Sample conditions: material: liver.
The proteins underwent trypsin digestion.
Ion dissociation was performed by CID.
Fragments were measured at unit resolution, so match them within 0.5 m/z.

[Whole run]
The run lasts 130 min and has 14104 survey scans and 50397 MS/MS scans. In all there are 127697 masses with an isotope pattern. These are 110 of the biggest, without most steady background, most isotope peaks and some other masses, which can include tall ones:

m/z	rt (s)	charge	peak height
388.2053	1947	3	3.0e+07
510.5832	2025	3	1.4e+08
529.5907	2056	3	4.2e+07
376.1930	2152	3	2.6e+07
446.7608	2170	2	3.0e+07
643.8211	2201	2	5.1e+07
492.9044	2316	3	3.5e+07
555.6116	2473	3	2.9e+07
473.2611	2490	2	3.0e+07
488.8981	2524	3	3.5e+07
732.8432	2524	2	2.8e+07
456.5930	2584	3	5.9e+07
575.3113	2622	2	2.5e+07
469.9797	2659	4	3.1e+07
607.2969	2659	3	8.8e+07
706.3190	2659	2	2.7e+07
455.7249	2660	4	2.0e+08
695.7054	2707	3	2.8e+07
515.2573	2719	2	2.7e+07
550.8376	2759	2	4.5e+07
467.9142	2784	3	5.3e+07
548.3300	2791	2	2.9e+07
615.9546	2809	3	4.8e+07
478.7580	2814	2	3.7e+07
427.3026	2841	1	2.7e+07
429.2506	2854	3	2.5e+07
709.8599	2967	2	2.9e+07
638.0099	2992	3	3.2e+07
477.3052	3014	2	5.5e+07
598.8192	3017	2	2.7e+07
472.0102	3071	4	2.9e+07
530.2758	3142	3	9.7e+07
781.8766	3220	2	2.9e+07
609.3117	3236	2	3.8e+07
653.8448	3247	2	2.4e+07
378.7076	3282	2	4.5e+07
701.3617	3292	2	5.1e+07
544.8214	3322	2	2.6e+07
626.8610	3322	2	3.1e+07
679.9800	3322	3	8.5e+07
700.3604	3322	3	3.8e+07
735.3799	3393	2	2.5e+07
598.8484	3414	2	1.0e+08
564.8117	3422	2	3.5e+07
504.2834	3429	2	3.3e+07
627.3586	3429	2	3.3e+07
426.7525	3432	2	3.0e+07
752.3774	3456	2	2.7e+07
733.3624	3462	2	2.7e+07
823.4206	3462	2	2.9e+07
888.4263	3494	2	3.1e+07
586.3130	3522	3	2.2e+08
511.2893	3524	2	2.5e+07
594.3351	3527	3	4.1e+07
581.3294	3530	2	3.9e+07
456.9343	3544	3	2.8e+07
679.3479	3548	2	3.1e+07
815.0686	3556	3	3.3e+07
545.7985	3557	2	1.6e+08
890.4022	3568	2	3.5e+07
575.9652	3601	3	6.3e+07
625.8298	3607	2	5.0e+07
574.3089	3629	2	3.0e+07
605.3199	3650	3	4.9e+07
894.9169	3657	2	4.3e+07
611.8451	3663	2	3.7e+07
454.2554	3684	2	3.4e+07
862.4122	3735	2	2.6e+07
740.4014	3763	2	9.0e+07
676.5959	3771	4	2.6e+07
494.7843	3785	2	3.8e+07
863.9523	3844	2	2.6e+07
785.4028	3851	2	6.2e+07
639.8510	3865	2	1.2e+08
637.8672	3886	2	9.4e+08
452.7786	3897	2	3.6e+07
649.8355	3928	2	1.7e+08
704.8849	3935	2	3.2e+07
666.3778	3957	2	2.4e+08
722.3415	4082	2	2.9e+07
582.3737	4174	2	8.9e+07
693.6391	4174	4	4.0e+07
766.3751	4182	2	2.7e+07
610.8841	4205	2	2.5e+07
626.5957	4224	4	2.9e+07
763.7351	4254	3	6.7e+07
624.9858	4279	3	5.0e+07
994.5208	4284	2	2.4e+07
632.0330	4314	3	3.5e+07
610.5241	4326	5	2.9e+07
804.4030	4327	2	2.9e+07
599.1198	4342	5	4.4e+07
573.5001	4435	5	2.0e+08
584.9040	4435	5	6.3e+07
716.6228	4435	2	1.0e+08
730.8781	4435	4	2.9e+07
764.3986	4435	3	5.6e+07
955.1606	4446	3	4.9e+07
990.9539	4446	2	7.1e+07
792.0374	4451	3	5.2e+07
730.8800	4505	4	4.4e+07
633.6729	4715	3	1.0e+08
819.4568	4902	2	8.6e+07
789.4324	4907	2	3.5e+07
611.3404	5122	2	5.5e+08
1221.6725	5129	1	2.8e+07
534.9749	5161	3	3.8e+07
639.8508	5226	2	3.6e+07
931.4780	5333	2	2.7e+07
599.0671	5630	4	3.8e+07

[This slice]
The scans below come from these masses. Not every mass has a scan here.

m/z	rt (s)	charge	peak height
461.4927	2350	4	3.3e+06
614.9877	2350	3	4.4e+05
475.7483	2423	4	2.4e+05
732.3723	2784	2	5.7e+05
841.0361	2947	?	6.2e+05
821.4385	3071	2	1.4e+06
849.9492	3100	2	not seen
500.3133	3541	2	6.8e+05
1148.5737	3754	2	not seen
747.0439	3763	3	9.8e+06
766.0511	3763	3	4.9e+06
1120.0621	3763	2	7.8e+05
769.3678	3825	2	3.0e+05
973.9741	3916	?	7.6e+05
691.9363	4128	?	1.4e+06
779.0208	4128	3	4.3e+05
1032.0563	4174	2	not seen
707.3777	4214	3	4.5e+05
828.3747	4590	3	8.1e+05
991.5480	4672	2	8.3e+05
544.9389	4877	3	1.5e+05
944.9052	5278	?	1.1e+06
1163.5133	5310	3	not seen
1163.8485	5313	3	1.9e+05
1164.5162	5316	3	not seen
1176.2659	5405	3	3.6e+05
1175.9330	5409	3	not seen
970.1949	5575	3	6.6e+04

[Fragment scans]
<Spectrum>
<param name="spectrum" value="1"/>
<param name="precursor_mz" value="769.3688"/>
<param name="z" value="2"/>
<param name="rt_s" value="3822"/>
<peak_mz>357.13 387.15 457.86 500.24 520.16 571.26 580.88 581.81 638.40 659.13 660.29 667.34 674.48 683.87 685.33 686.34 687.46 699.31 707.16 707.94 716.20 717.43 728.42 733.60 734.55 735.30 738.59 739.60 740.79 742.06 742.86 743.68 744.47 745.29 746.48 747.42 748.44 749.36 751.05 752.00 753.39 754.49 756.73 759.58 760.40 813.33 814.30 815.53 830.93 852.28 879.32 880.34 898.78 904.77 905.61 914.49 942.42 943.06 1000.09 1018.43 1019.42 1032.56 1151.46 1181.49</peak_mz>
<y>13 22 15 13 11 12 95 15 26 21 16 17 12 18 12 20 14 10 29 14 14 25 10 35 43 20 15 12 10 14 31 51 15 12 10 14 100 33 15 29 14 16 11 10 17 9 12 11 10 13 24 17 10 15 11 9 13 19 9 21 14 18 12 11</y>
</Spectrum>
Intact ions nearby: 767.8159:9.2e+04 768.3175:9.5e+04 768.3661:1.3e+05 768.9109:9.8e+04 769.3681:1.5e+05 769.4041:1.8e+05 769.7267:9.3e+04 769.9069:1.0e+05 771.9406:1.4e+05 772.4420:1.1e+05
Peak labels: none
Match: no peptide assigned

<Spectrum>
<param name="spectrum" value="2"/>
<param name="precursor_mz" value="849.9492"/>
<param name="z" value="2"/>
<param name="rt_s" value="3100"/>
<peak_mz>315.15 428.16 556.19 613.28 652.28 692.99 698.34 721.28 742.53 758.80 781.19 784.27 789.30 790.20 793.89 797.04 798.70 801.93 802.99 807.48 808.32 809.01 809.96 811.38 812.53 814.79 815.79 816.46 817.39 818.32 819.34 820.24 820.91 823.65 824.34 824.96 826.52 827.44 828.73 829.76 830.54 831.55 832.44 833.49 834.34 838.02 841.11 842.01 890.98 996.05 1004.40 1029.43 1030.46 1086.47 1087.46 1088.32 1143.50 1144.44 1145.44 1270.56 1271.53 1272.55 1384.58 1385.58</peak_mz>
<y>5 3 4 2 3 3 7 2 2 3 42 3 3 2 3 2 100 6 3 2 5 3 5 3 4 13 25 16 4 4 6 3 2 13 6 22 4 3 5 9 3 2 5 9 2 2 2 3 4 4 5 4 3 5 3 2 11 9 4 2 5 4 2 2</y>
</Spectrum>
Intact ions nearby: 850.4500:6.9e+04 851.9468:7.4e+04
Peak labels: 1029.43 [y_9]; 1086.47 [y_10 +G]; 1143.50 [y_11 +G]; 1271.53 [y_12 +Q]; 1384.58 [y_13 +L]; 315.15 [b_3 +(+57.02)-TGV]; 428.16 [b_4 +L]; 556.19 [b_5 +Q]; 613.28 [b_6 +G]; 698.34 [y_6-H2O]; 652.28 [b_7-H2O]; 1087.46 [y_10 isotope]; 1144.44 [y_11 isotope]; 1272.55 [y_12 isotope]; 1385.58 [y_13 isotope]
Match: (+57.02)-TGVLQGGPESEVEIVK (low, 40%)

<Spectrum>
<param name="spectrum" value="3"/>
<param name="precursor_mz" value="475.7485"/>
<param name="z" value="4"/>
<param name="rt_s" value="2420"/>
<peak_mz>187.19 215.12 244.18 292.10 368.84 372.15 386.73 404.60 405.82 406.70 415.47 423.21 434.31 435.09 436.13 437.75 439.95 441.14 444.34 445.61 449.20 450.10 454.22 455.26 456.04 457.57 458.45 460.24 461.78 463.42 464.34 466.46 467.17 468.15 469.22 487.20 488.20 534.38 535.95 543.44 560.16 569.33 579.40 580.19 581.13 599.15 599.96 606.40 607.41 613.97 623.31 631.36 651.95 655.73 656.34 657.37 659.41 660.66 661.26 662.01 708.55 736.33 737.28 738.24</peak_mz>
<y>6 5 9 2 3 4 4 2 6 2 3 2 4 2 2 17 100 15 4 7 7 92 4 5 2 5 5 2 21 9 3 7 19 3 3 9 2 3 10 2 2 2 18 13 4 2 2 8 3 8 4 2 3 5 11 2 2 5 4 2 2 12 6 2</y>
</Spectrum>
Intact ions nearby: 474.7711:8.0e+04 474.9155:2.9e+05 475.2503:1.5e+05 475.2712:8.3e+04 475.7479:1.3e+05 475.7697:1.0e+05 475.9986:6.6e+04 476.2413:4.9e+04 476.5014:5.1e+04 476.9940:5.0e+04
Peak labels: 535.95 [y_9++]; 579.40 [y_10++ +S]; 467.17 [b_4]; 450.10 [b_4-NH3]; 463.42 [b_8-H2O++]; 468.15 [b_4 isotope]
Match: (+57.02)-HQGSLYSLFPDHSVKK (medium, 80%) / H(+57.02)QGSLYSLFPDHSVKK (very low, 5%)
Positional isomers that this scan does not fully resolve.

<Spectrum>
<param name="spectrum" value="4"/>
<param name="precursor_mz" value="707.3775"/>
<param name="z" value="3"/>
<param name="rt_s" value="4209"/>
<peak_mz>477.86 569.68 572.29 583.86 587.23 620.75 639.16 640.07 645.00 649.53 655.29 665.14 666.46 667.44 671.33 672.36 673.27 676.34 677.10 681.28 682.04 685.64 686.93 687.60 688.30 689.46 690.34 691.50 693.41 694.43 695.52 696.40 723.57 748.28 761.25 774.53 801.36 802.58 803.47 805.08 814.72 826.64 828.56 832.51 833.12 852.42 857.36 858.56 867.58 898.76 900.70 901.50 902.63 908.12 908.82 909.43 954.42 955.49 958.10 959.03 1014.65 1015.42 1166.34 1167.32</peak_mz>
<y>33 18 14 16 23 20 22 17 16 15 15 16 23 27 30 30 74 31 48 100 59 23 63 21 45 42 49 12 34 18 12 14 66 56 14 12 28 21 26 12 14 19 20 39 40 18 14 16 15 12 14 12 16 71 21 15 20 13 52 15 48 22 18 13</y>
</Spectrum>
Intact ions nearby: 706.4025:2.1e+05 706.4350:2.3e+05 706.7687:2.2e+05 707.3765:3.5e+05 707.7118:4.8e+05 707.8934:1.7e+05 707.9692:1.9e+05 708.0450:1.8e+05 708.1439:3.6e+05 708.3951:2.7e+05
Peak labels: 572.29 [y_6]; 671.33 [y_7 +V]; 857.36 [y_9 +SV]; 954.42 [y_10 +P]; 477.86 [y_10++]; 673.27 [y_13++ +QDF]; 826.64 [y_16++ +GLH]; 908.12 [y_17++ +Y]; 639.16 [b_5]; 583.86 [b_9++]; 902.63 [b_16++]; 955.49 [y_10 isotope]
Match: (+57.02)-TFYGLHQDFPSVVVVGLGK (medium, 70%)

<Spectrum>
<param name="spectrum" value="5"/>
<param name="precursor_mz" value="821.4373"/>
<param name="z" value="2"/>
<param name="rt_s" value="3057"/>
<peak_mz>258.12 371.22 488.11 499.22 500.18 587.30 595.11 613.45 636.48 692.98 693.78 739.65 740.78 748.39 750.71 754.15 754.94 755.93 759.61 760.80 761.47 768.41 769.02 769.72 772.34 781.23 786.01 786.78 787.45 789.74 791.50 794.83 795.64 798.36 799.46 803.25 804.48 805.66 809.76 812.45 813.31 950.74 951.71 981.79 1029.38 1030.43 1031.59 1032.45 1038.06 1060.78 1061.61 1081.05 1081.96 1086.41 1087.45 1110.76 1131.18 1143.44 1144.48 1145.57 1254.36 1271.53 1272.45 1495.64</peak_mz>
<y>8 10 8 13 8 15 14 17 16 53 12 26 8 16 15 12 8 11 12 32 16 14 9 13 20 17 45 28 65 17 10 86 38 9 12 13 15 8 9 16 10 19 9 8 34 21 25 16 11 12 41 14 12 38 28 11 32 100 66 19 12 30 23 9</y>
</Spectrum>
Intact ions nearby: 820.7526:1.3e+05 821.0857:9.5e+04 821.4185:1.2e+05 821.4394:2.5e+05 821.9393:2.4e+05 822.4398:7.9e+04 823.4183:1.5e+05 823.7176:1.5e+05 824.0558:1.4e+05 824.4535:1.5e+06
Peak labels: 488.11 [y_4]; 587.30 [y_5 +V]; 803.25 [y_7 +SE]; 1029.38 [y_9 +PE]; 1086.41 [y_10 +G]; 1143.44 [y_11 +G]; 1271.53 [y_12 +Q]; 636.48 [y_12++]; 692.98 [y_13++ +L]; 258.12 [b_3 +TGV]; 371.22 [b_4 +L]; 499.22 [b_5 +Q]; 1495.64 [b_15]; 595.11 [b_7-H2O]; 812.45 [precursor-H2O++]; 1030.43 [y_9 isotope]; 1087.45 [y_10 isotope]; 1144.48 [y_11 isotope]; 1272.45 [y_12 isotope]
Match: TGVLQGGPESEVEIVK (high, 99%)

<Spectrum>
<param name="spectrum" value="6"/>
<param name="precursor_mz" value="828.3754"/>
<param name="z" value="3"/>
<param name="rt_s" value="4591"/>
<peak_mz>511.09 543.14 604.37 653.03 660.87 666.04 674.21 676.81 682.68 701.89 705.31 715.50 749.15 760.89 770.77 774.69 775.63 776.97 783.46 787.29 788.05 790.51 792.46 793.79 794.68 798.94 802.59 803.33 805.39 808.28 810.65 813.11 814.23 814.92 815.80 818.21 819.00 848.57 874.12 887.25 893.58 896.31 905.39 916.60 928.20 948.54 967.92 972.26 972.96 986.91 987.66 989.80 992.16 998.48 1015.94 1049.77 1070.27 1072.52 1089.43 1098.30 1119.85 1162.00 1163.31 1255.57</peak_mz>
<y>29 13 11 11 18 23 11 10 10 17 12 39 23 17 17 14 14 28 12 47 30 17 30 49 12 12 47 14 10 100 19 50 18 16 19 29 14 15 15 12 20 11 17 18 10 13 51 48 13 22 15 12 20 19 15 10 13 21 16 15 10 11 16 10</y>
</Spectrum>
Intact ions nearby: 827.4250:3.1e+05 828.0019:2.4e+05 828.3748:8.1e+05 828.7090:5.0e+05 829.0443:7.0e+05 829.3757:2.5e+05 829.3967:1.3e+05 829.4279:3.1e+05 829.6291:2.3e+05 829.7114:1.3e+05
Peak labels: 511.09 [y_4]; 674.21 [y_5 +Y]; 787.29 [y_6 +L]; 998.48 [y_16++]; 805.39 [b_7]; 604.37 [b_10++ +C(+57.02)NQ]; 660.87 [b_11++ +L]; 905.39 [b_15++]; 986.91 [b_16++ +Y]
Match: FRSPDDSC(+57.02)NQLTQFLYGFC(+57.02)K (high, 99%)

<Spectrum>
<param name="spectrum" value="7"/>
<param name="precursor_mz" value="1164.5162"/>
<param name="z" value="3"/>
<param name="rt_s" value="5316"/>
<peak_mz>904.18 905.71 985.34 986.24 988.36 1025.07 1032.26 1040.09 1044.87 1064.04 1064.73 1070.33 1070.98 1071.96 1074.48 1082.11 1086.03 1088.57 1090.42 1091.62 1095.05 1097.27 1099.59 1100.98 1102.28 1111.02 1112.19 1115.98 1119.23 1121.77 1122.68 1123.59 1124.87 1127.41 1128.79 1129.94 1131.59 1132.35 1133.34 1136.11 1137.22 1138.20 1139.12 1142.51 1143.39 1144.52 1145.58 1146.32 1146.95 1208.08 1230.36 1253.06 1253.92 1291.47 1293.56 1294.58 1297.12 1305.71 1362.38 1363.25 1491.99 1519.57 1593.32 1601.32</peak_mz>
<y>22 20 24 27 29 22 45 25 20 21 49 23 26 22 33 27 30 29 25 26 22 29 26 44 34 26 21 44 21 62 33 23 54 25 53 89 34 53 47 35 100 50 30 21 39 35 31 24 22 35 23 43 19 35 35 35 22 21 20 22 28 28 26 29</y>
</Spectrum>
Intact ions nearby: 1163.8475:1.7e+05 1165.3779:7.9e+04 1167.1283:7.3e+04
Peak labels: 1032.26 [y_8]; 1131.59 [y_9 +V]; 1291.47 [y_10 +C(+57.02)]; 1362.38 [y_11 +A]; 1040.09 [y_16++]; 1129.94 [y_27+++]; 985.34 [b_8]; 1064.04 [b_17++]; 1099.59 [b_18++ +A]; 1293.56 [b_21++ +C(+57.02)VE]; 1519.57 [b_25++]
Match: TIHNQEFDPTNLLQC(+57.02)WEAC(+57.02)VENSSYYNR at M+3 (fairly high, 85%)

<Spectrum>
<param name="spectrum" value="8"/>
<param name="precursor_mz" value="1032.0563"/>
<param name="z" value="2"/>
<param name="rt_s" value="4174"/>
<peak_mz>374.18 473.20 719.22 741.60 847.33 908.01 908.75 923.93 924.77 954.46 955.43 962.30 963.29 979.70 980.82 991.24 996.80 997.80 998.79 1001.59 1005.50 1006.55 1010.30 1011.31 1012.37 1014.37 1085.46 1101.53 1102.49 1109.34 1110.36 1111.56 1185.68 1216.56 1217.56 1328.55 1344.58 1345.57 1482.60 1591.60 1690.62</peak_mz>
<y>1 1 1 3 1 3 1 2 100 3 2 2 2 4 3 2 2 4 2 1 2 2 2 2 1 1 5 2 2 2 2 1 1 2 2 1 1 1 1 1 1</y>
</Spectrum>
Peak labels: 473.20 [y_5]; 954.46 [y_10]; 741.60 [y_14++]; 908.01 [y_17++ +YGL]
Match: TFYGLHQDFPSVVVVGLGK (fairly high, 90%)

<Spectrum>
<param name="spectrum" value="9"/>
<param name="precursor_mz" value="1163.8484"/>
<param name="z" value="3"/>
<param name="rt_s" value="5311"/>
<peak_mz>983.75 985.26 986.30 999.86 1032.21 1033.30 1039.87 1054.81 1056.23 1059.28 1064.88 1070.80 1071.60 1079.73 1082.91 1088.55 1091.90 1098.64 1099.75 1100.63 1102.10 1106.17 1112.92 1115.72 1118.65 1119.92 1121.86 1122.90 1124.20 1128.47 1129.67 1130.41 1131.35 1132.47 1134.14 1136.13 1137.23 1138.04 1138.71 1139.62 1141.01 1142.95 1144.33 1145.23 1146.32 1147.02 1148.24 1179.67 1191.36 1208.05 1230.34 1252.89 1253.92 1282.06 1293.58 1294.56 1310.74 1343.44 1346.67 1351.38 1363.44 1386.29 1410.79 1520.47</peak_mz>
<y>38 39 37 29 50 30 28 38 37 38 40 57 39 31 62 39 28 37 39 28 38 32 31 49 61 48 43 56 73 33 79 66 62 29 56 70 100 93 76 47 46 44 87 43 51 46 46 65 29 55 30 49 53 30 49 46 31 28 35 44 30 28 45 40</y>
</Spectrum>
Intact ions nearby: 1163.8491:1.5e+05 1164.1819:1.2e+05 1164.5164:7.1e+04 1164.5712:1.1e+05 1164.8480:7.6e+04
Peak labels: 1032.21 [y_8]; 1039.87 [y_16++]; 985.26 [b_8]; 999.86 [b_16++]; 1179.67 [b_19++ +EAC(+57.02)]; 1293.58 [b_21++ +VE]; 1033.30 [y_8 isotope]
Match: TIHNQEFDPTNLLQC(+57.02)WEAC(+57.02)VENSSYYNR at M+1 (very low, 25%)

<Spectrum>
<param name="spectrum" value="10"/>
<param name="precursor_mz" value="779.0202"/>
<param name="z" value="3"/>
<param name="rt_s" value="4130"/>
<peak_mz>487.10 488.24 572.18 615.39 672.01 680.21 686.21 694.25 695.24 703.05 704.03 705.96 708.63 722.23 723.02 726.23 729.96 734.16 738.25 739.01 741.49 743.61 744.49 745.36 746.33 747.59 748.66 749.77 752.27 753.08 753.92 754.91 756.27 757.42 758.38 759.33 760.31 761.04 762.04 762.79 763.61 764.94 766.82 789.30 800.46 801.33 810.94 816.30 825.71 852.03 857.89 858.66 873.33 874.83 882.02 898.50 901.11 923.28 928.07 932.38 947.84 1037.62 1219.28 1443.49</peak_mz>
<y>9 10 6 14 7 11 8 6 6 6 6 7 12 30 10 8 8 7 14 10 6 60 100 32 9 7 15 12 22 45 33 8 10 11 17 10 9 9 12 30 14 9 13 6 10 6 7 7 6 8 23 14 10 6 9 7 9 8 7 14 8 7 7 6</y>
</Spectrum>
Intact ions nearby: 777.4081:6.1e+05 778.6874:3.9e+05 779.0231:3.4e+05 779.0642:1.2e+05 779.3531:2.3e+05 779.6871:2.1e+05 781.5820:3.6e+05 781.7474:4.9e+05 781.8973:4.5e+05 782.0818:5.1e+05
Peak labels: none
Match: no confident match

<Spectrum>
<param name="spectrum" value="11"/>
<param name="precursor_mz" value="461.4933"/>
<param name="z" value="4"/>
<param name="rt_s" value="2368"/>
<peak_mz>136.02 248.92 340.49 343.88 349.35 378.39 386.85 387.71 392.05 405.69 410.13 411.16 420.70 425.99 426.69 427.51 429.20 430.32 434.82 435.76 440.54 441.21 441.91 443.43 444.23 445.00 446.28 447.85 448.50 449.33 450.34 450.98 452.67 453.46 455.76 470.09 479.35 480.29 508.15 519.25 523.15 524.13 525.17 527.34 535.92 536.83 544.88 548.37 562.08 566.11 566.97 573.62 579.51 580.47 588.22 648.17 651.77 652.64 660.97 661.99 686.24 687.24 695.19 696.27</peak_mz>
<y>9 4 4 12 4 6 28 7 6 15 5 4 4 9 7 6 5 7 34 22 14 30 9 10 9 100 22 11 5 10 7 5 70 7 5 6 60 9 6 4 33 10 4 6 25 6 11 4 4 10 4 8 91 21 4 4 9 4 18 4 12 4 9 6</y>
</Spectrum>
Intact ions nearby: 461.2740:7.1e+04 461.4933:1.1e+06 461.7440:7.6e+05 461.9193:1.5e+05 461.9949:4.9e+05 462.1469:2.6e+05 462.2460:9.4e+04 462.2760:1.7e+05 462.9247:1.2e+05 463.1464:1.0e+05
Peak labels: 405.69 [y_7++]; 479.35 [y_8++ +F]; 535.92 [y_9++ +L]; 579.51 [y_10++ +S]; 660.97 [y_11++ +Y]; 441.21 [y_11+++]; 410.13 [b_4]; 523.15 [b_5 +L]; 686.24 [b_6 +Y]; 343.88 [b_6++]; 566.11 [b_10++]; 434.82 [b_8-H2O++]; 136.02 [imm Y]; 524.13 [b_5 isotope]; 687.24 [b_6 isotope]
Match: HQGSLYSLFPDHSVKK (fairly high, 90%)

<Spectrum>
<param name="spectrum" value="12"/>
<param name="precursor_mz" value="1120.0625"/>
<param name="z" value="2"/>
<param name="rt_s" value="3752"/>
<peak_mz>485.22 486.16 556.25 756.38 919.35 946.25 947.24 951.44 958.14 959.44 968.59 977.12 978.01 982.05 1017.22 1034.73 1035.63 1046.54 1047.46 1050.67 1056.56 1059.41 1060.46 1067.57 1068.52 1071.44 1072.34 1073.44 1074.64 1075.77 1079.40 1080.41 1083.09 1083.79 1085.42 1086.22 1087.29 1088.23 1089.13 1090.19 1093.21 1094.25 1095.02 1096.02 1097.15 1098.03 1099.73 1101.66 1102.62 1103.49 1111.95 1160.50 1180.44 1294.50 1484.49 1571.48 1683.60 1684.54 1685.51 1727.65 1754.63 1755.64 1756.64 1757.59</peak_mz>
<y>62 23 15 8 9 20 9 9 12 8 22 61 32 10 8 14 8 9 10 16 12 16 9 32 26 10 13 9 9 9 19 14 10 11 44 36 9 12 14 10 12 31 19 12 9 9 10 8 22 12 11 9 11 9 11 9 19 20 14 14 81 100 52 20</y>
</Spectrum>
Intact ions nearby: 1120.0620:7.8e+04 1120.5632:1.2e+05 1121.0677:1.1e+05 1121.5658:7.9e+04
Peak labels: 485.22 [y_4]; 556.25 [y_5 +A]; 756.38 [y_7 +SL]; 919.35 [y_8 +Y]; 1079.40 [y_9 +C(+57.02)]; 1180.44 [y_10 +T]; 977.12 [y_16++]; 946.25 [b_8]; 1059.41 [b_9 +L]; 1160.50 [b_10 +T]; 1683.60 [b_14]; 1754.63 [b_15 +A]; 486.16 [y_4 isotope]; 947.24 [b_8 isotope]; 1060.46 [b_9 isotope]; 1080.41 [y_9 isotope]; 1684.54 [b_14 isotope]; 1755.64 [b_15 isotope]
Match: GNDQVRFELTC(+57.02)YSLAPQIK (high, 99%)

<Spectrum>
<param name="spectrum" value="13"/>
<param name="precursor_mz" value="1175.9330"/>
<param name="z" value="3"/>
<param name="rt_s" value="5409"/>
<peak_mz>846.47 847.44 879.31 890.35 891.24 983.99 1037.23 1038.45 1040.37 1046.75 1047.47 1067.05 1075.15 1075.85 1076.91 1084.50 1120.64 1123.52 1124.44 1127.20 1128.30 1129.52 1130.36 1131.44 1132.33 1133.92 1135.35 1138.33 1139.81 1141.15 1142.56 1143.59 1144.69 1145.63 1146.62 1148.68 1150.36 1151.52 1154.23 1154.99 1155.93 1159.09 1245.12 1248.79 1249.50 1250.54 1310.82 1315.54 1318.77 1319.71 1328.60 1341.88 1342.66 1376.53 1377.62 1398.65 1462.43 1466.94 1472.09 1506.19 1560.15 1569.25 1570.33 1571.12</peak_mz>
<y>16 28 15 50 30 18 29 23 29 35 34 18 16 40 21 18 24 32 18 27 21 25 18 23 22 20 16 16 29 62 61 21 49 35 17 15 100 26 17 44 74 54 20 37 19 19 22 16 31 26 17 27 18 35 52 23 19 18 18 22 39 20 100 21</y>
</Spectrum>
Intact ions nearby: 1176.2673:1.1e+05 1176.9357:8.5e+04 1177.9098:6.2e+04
Peak labels: 890.35 [y_8]; 1037.23 [y_9 +F]; 1150.36 [y_10 +L]; 1376.53 [y_12 +PE]; 1569.25 [y_28++]; 1075.85 [b_20++]; 1245.12 [b_23++ +PEL]; 1318.77 [b_24++ +F]; 879.31 [b_9-H2O]; 891.24 [y_8 isotope]; 1151.52 [y_10 isotope]
Match: ALGFPGIQIGSHINTWDLNDPELFPIYAAAER (fairly high, 90%)

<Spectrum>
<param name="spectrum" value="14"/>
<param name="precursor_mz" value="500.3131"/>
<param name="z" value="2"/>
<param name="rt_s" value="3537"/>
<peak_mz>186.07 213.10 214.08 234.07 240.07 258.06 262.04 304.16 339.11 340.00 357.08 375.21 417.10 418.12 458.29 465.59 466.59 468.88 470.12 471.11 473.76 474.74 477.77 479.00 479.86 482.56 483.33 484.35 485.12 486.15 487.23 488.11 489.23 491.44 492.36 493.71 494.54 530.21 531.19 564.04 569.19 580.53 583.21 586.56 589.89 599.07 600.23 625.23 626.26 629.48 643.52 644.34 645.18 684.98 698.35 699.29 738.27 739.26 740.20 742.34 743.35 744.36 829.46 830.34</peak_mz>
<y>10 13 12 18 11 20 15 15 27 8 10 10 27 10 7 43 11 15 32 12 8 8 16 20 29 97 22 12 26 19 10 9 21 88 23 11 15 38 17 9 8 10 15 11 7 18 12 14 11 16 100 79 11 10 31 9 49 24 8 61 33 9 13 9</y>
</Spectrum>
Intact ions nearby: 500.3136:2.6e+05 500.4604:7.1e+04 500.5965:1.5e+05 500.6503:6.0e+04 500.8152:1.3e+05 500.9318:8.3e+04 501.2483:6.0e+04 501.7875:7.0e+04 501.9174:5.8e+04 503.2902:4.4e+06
Peak labels: 304.16 [y_2 +ER]; 417.10 [y_3 +L]; 530.21 [y_4 +L]; 742.34 [y_6 +VL]; 829.46 [y_7 +S]; 258.06 [b_2 +(+57.02)-LS]; 357.08 [b_3 +V]; 470.12 [b_4 +L]; 583.21 [b_5 +L]; 240.07 [b_2-H2O]; 339.11 [b_3-H2O]; 491.44 [precursor-H2O++]; 418.12 [y_3 isotope]; 471.11 [b_4 isotope]; 531.19 [y_4 isotope]; 743.35 [y_6 isotope]; 830.34 [y_7 isotope]
Match: (+57.02)-LSVLLLER (medium, 80%)

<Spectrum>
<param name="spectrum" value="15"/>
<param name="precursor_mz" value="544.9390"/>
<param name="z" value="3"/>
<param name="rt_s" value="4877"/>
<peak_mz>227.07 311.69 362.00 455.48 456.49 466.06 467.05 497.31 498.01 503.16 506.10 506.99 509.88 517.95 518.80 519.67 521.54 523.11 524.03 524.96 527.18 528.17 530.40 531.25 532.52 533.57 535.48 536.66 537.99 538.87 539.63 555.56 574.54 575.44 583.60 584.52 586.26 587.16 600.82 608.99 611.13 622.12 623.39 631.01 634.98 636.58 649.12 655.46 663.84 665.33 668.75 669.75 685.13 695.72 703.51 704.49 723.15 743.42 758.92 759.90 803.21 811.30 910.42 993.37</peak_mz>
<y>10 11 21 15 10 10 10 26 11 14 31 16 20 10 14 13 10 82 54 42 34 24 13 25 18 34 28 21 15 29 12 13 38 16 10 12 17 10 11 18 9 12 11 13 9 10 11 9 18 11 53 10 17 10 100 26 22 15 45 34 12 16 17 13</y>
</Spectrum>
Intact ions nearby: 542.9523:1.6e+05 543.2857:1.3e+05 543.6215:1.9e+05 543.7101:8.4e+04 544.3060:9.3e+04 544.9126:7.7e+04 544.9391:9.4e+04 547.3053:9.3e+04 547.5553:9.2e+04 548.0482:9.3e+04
Peak labels: 466.06 [y_3 +C(+57.02)MR]; 523.11 [y_4 +G]; 622.12 [y_5 +V]; 311.69 [y_5++]; 723.15 [y_6 +T]; 362.00 [y_6++]; 811.30 [b_6]; 910.42 [b_7 +V]; 506.10 [b_8++ +T]; 584.52 [b_10++ +VG]
Match: VPEWWLVTVGC(+57.02)MR (medium, 65%)

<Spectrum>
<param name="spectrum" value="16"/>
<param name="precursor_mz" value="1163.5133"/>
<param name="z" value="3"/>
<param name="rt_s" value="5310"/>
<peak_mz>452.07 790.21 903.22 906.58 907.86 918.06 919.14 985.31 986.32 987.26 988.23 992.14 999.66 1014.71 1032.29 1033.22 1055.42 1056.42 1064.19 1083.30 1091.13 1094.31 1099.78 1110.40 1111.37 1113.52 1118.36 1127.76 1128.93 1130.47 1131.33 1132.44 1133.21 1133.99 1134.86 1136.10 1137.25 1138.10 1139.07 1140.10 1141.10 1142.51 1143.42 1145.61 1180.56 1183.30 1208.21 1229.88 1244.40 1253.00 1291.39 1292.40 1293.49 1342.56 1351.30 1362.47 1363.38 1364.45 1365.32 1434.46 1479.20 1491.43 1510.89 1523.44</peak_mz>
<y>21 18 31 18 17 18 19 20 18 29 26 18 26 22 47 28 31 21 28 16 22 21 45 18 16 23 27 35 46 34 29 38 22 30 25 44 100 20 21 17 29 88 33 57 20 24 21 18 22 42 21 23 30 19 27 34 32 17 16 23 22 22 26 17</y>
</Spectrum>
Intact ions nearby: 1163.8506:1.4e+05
Peak labels: 452.07 [y_3 +YNR]; 903.22 [y_7]; 1032.29 [y_8 +E]; 1291.39 [y_10 +C(+57.02)V]; 1362.47 [y_11 +A]; 1491.43 [y_12 +E]; 919.14 [y_14++ +C(+57.02)W]; 1253.00 [y_20++]; 985.31 [b_8]; 1183.30 [b_10 +PT]; 1523.44 [b_13 +NLL]; 906.58 [b_15++ +QC(+57.02)]; 999.66 [b_16++ +W]; 1099.78 [b_18++ +EA]; 1293.49 [b_21++ +C(+57.02)VE]; 1033.22 [y_8 isotope]; 1363.38 [y_11 isotope]
Match: TIHNQEFDPTNLLQC(+57.02)WEAC(+57.02)VENSSYYNR (fairly high, 90%)

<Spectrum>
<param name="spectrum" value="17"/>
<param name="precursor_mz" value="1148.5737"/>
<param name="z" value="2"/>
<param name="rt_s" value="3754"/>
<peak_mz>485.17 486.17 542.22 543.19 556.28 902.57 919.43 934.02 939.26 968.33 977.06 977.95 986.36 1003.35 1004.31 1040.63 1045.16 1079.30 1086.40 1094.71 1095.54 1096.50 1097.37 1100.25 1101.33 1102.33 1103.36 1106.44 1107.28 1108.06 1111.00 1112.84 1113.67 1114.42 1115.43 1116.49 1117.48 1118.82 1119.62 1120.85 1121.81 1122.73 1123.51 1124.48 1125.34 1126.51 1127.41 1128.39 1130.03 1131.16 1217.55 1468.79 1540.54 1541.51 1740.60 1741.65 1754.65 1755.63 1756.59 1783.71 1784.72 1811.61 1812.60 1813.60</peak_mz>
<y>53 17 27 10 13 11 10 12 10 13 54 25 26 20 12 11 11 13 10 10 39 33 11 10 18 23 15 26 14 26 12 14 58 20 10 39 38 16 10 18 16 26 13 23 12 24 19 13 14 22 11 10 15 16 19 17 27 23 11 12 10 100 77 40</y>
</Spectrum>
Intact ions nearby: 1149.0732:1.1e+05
Peak labels: 485.17 [y_4]; 556.28 [y_5 +A]; 919.43 [y_8 +YSL]; 1079.30 [y_9 +C(+57.02)]; 977.06 [y_16++]; 1003.35 [b_8]; 1116.49 [b_9 +L]; 1217.55 [b_10 +T]; 1540.54 [b_12 +C(+57.02)Y]; 1740.60 [b_14 +SL]; 1811.61 [b_15 +A]; 986.36 [b_8-NH3]; 486.17 [y_4 isotope]; 1004.31 [b_8 isotope]; 1541.51 [b_12 isotope]; 1741.65 [b_14 isotope]; 1812.60 [b_15 isotope]
Match: (+57.02)-GNDQVRFELTC(+57.02)YSLAPQIK (very low, 20%) / GND(+57.02)QVRFELTC(+57.02)YSLAPQIK (very low, 10%)
Positional isomers that this scan does not fully resolve.

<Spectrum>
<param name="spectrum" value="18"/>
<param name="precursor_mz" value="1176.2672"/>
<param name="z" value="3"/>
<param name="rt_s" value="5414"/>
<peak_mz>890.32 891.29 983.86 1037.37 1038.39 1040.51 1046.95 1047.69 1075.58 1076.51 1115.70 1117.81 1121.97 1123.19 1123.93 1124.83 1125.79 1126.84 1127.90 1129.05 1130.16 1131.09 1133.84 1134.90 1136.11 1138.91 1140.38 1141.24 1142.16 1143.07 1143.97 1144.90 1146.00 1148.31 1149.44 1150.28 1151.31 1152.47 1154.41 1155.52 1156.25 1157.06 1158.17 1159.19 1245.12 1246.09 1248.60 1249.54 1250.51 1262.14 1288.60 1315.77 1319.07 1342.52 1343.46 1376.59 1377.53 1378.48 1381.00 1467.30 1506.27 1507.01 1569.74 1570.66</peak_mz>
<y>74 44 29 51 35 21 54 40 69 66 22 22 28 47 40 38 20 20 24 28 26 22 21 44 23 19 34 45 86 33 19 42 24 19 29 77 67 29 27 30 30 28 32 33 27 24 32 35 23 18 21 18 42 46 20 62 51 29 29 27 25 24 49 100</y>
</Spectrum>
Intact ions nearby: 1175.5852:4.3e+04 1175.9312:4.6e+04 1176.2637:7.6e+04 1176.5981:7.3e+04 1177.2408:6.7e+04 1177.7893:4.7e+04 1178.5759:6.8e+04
Peak labels: 890.32 [y_8]; 1037.37 [y_9 +F]; 1150.28 [y_10 +L]; 1376.59 [y_12 +PE]; 1117.81 [y_19++]; 1569.74 [y_28++]; 1075.58 [b_20++]; 1123.93 [b_21++ +P]; 1245.12 [b_23++ +EL]; 1319.07 [b_24++ +F]; 891.29 [y_8 isotope]; 1038.39 [y_9 isotope]; 1151.31 [y_10 isotope]; 1377.53 [y_12 isotope]
Match: ALGFPGIQIGSHINTWDLNDPELFPIYAAAER at M+1 (medium, 80%)

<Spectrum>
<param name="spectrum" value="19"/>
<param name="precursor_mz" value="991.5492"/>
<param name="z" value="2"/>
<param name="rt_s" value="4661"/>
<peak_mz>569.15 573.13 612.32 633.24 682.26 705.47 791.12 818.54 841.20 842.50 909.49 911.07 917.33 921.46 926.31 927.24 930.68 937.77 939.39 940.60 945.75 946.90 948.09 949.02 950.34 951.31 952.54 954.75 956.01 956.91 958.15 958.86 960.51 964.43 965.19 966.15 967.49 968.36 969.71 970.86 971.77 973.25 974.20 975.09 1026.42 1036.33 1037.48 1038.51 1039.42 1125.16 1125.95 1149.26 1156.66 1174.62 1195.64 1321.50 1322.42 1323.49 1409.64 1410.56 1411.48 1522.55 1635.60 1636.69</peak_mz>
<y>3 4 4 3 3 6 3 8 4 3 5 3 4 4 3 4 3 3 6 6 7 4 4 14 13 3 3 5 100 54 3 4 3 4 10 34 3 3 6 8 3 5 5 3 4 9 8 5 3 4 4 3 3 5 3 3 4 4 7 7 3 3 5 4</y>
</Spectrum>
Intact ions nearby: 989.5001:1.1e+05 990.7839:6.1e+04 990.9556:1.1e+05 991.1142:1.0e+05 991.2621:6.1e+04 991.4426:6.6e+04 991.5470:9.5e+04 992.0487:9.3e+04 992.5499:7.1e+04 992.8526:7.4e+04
Peak labels: 1026.42 [y_10]; 569.15 [b_4]; 682.26 [b_5 +L]; 842.50 [b_6 +C(+57.02)]; 1409.64 [b_12]; 939.39 [b_7-NH3]; 1036.33 [b_8-NH3]; 1195.64 [a_10]; 1410.56 [b_12 isotope]
Match: RWLLLC(+57.02)NPGLADLIAEK (high, 99%)

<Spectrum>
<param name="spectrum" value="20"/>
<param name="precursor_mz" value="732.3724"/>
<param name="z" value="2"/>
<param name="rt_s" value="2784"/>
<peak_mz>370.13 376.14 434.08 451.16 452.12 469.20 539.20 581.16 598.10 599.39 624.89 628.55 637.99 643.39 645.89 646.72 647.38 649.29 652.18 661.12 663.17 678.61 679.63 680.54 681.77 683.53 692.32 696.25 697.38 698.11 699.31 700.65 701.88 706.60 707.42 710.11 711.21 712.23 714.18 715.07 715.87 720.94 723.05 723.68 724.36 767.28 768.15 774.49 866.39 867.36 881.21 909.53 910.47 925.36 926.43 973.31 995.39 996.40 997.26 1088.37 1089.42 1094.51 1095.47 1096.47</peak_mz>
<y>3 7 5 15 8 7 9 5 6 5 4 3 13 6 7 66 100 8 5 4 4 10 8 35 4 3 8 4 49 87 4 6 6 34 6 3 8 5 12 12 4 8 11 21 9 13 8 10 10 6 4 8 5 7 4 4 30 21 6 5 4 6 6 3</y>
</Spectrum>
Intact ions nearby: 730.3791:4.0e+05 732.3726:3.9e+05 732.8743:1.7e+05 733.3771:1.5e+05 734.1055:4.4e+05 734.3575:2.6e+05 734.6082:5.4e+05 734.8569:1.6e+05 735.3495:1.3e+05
Peak labels: none
Match: unidentified

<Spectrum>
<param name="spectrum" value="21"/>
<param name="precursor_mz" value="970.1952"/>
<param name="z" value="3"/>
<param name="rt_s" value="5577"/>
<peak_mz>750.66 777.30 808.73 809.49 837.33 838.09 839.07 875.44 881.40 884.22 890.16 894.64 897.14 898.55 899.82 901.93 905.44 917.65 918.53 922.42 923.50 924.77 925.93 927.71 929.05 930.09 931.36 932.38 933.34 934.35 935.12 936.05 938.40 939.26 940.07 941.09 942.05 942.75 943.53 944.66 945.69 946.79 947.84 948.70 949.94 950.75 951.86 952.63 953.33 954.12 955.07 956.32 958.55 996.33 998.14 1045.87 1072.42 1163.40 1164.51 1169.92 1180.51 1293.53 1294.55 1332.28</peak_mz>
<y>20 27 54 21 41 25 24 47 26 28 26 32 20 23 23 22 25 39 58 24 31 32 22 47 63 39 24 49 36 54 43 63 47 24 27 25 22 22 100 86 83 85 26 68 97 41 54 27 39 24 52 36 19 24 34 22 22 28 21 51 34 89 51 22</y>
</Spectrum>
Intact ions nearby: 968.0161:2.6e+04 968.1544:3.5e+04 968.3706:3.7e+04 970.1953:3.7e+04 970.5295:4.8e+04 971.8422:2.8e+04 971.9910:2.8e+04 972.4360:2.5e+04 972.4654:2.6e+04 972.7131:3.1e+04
Peak labels: none
Match: none found

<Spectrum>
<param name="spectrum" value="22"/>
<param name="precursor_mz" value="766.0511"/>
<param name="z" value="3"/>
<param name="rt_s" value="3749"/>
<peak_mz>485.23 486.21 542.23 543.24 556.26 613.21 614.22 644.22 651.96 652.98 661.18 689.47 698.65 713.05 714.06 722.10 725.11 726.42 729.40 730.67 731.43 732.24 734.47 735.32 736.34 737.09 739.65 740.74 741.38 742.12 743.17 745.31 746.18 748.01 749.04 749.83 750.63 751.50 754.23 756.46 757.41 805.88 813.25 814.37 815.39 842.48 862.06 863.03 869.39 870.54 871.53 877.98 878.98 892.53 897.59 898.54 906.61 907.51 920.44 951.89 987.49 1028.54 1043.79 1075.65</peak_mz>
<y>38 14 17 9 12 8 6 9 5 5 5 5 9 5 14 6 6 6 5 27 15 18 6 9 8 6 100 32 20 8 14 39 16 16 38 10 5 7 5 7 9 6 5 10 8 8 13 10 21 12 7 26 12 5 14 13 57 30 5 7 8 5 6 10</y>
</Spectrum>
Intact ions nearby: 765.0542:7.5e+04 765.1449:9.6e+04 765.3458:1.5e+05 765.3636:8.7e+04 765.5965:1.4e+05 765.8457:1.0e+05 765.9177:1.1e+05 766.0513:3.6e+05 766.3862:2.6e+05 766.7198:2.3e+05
Peak labels: none
Match: not identified

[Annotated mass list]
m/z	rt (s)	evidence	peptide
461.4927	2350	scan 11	HQGSLYSLFPDHSVKK
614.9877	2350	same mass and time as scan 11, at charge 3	HQGSLYSLFPDHSVKK
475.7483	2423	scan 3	(+57.02)-HQGSLYSLFPDHSVKK (site uncertain)
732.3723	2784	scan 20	unassigned
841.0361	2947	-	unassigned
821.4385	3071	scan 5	TGVLQGGPESEVEIVK
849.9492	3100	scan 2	(+57.02)-TGVLQGGPESEVEIVK (only a guess)
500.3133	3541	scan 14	(+57.02)-LSVLLLER (uncertain)
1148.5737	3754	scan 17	(+57.02)-GNDQVRFELTC(+57.02)YSLAPQIK (only a guess)
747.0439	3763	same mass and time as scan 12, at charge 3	GNDQVRFELTC(+57.02)YSLAPQIK
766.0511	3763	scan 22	unassigned
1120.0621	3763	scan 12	GNDQVRFELTC(+57.02)YSLAPQIK
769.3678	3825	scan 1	unassigned
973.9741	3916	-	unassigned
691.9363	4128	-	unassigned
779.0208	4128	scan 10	unassigned
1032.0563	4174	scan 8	TFYGLHQDFPSVVVVGLGK
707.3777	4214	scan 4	(+57.02)-TFYGLHQDFPSVVVVGLGK (uncertain)
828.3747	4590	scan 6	FRSPDDSC(+57.02)NQLTQFLYGFC(+57.02)K
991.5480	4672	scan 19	RWLLLC(+57.02)NPGLADLIAEK
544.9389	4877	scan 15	VPEWWLVTVGC(+57.02)MR (uncertain)
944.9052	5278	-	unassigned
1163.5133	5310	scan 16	TIHNQEFDPTNLLQC(+57.02)WEAC(+57.02)VENSSYYNR
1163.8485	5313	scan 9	TIHNQEFDPTNLLQC(+57.02)WEAC(+57.02)VENSSYYNR at M+1 (only a guess)
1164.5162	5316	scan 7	TIHNQEFDPTNLLQC(+57.02)WEAC(+57.02)VENSSYYNR at M+3
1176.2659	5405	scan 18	ALGFPGIQIGSHINTWDLNDPELFPIYAAAER at M+1 (uncertain)
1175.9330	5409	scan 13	ALGFPGIQIGSHINTWDLNDPELFPIYAAAER
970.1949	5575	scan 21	unassigned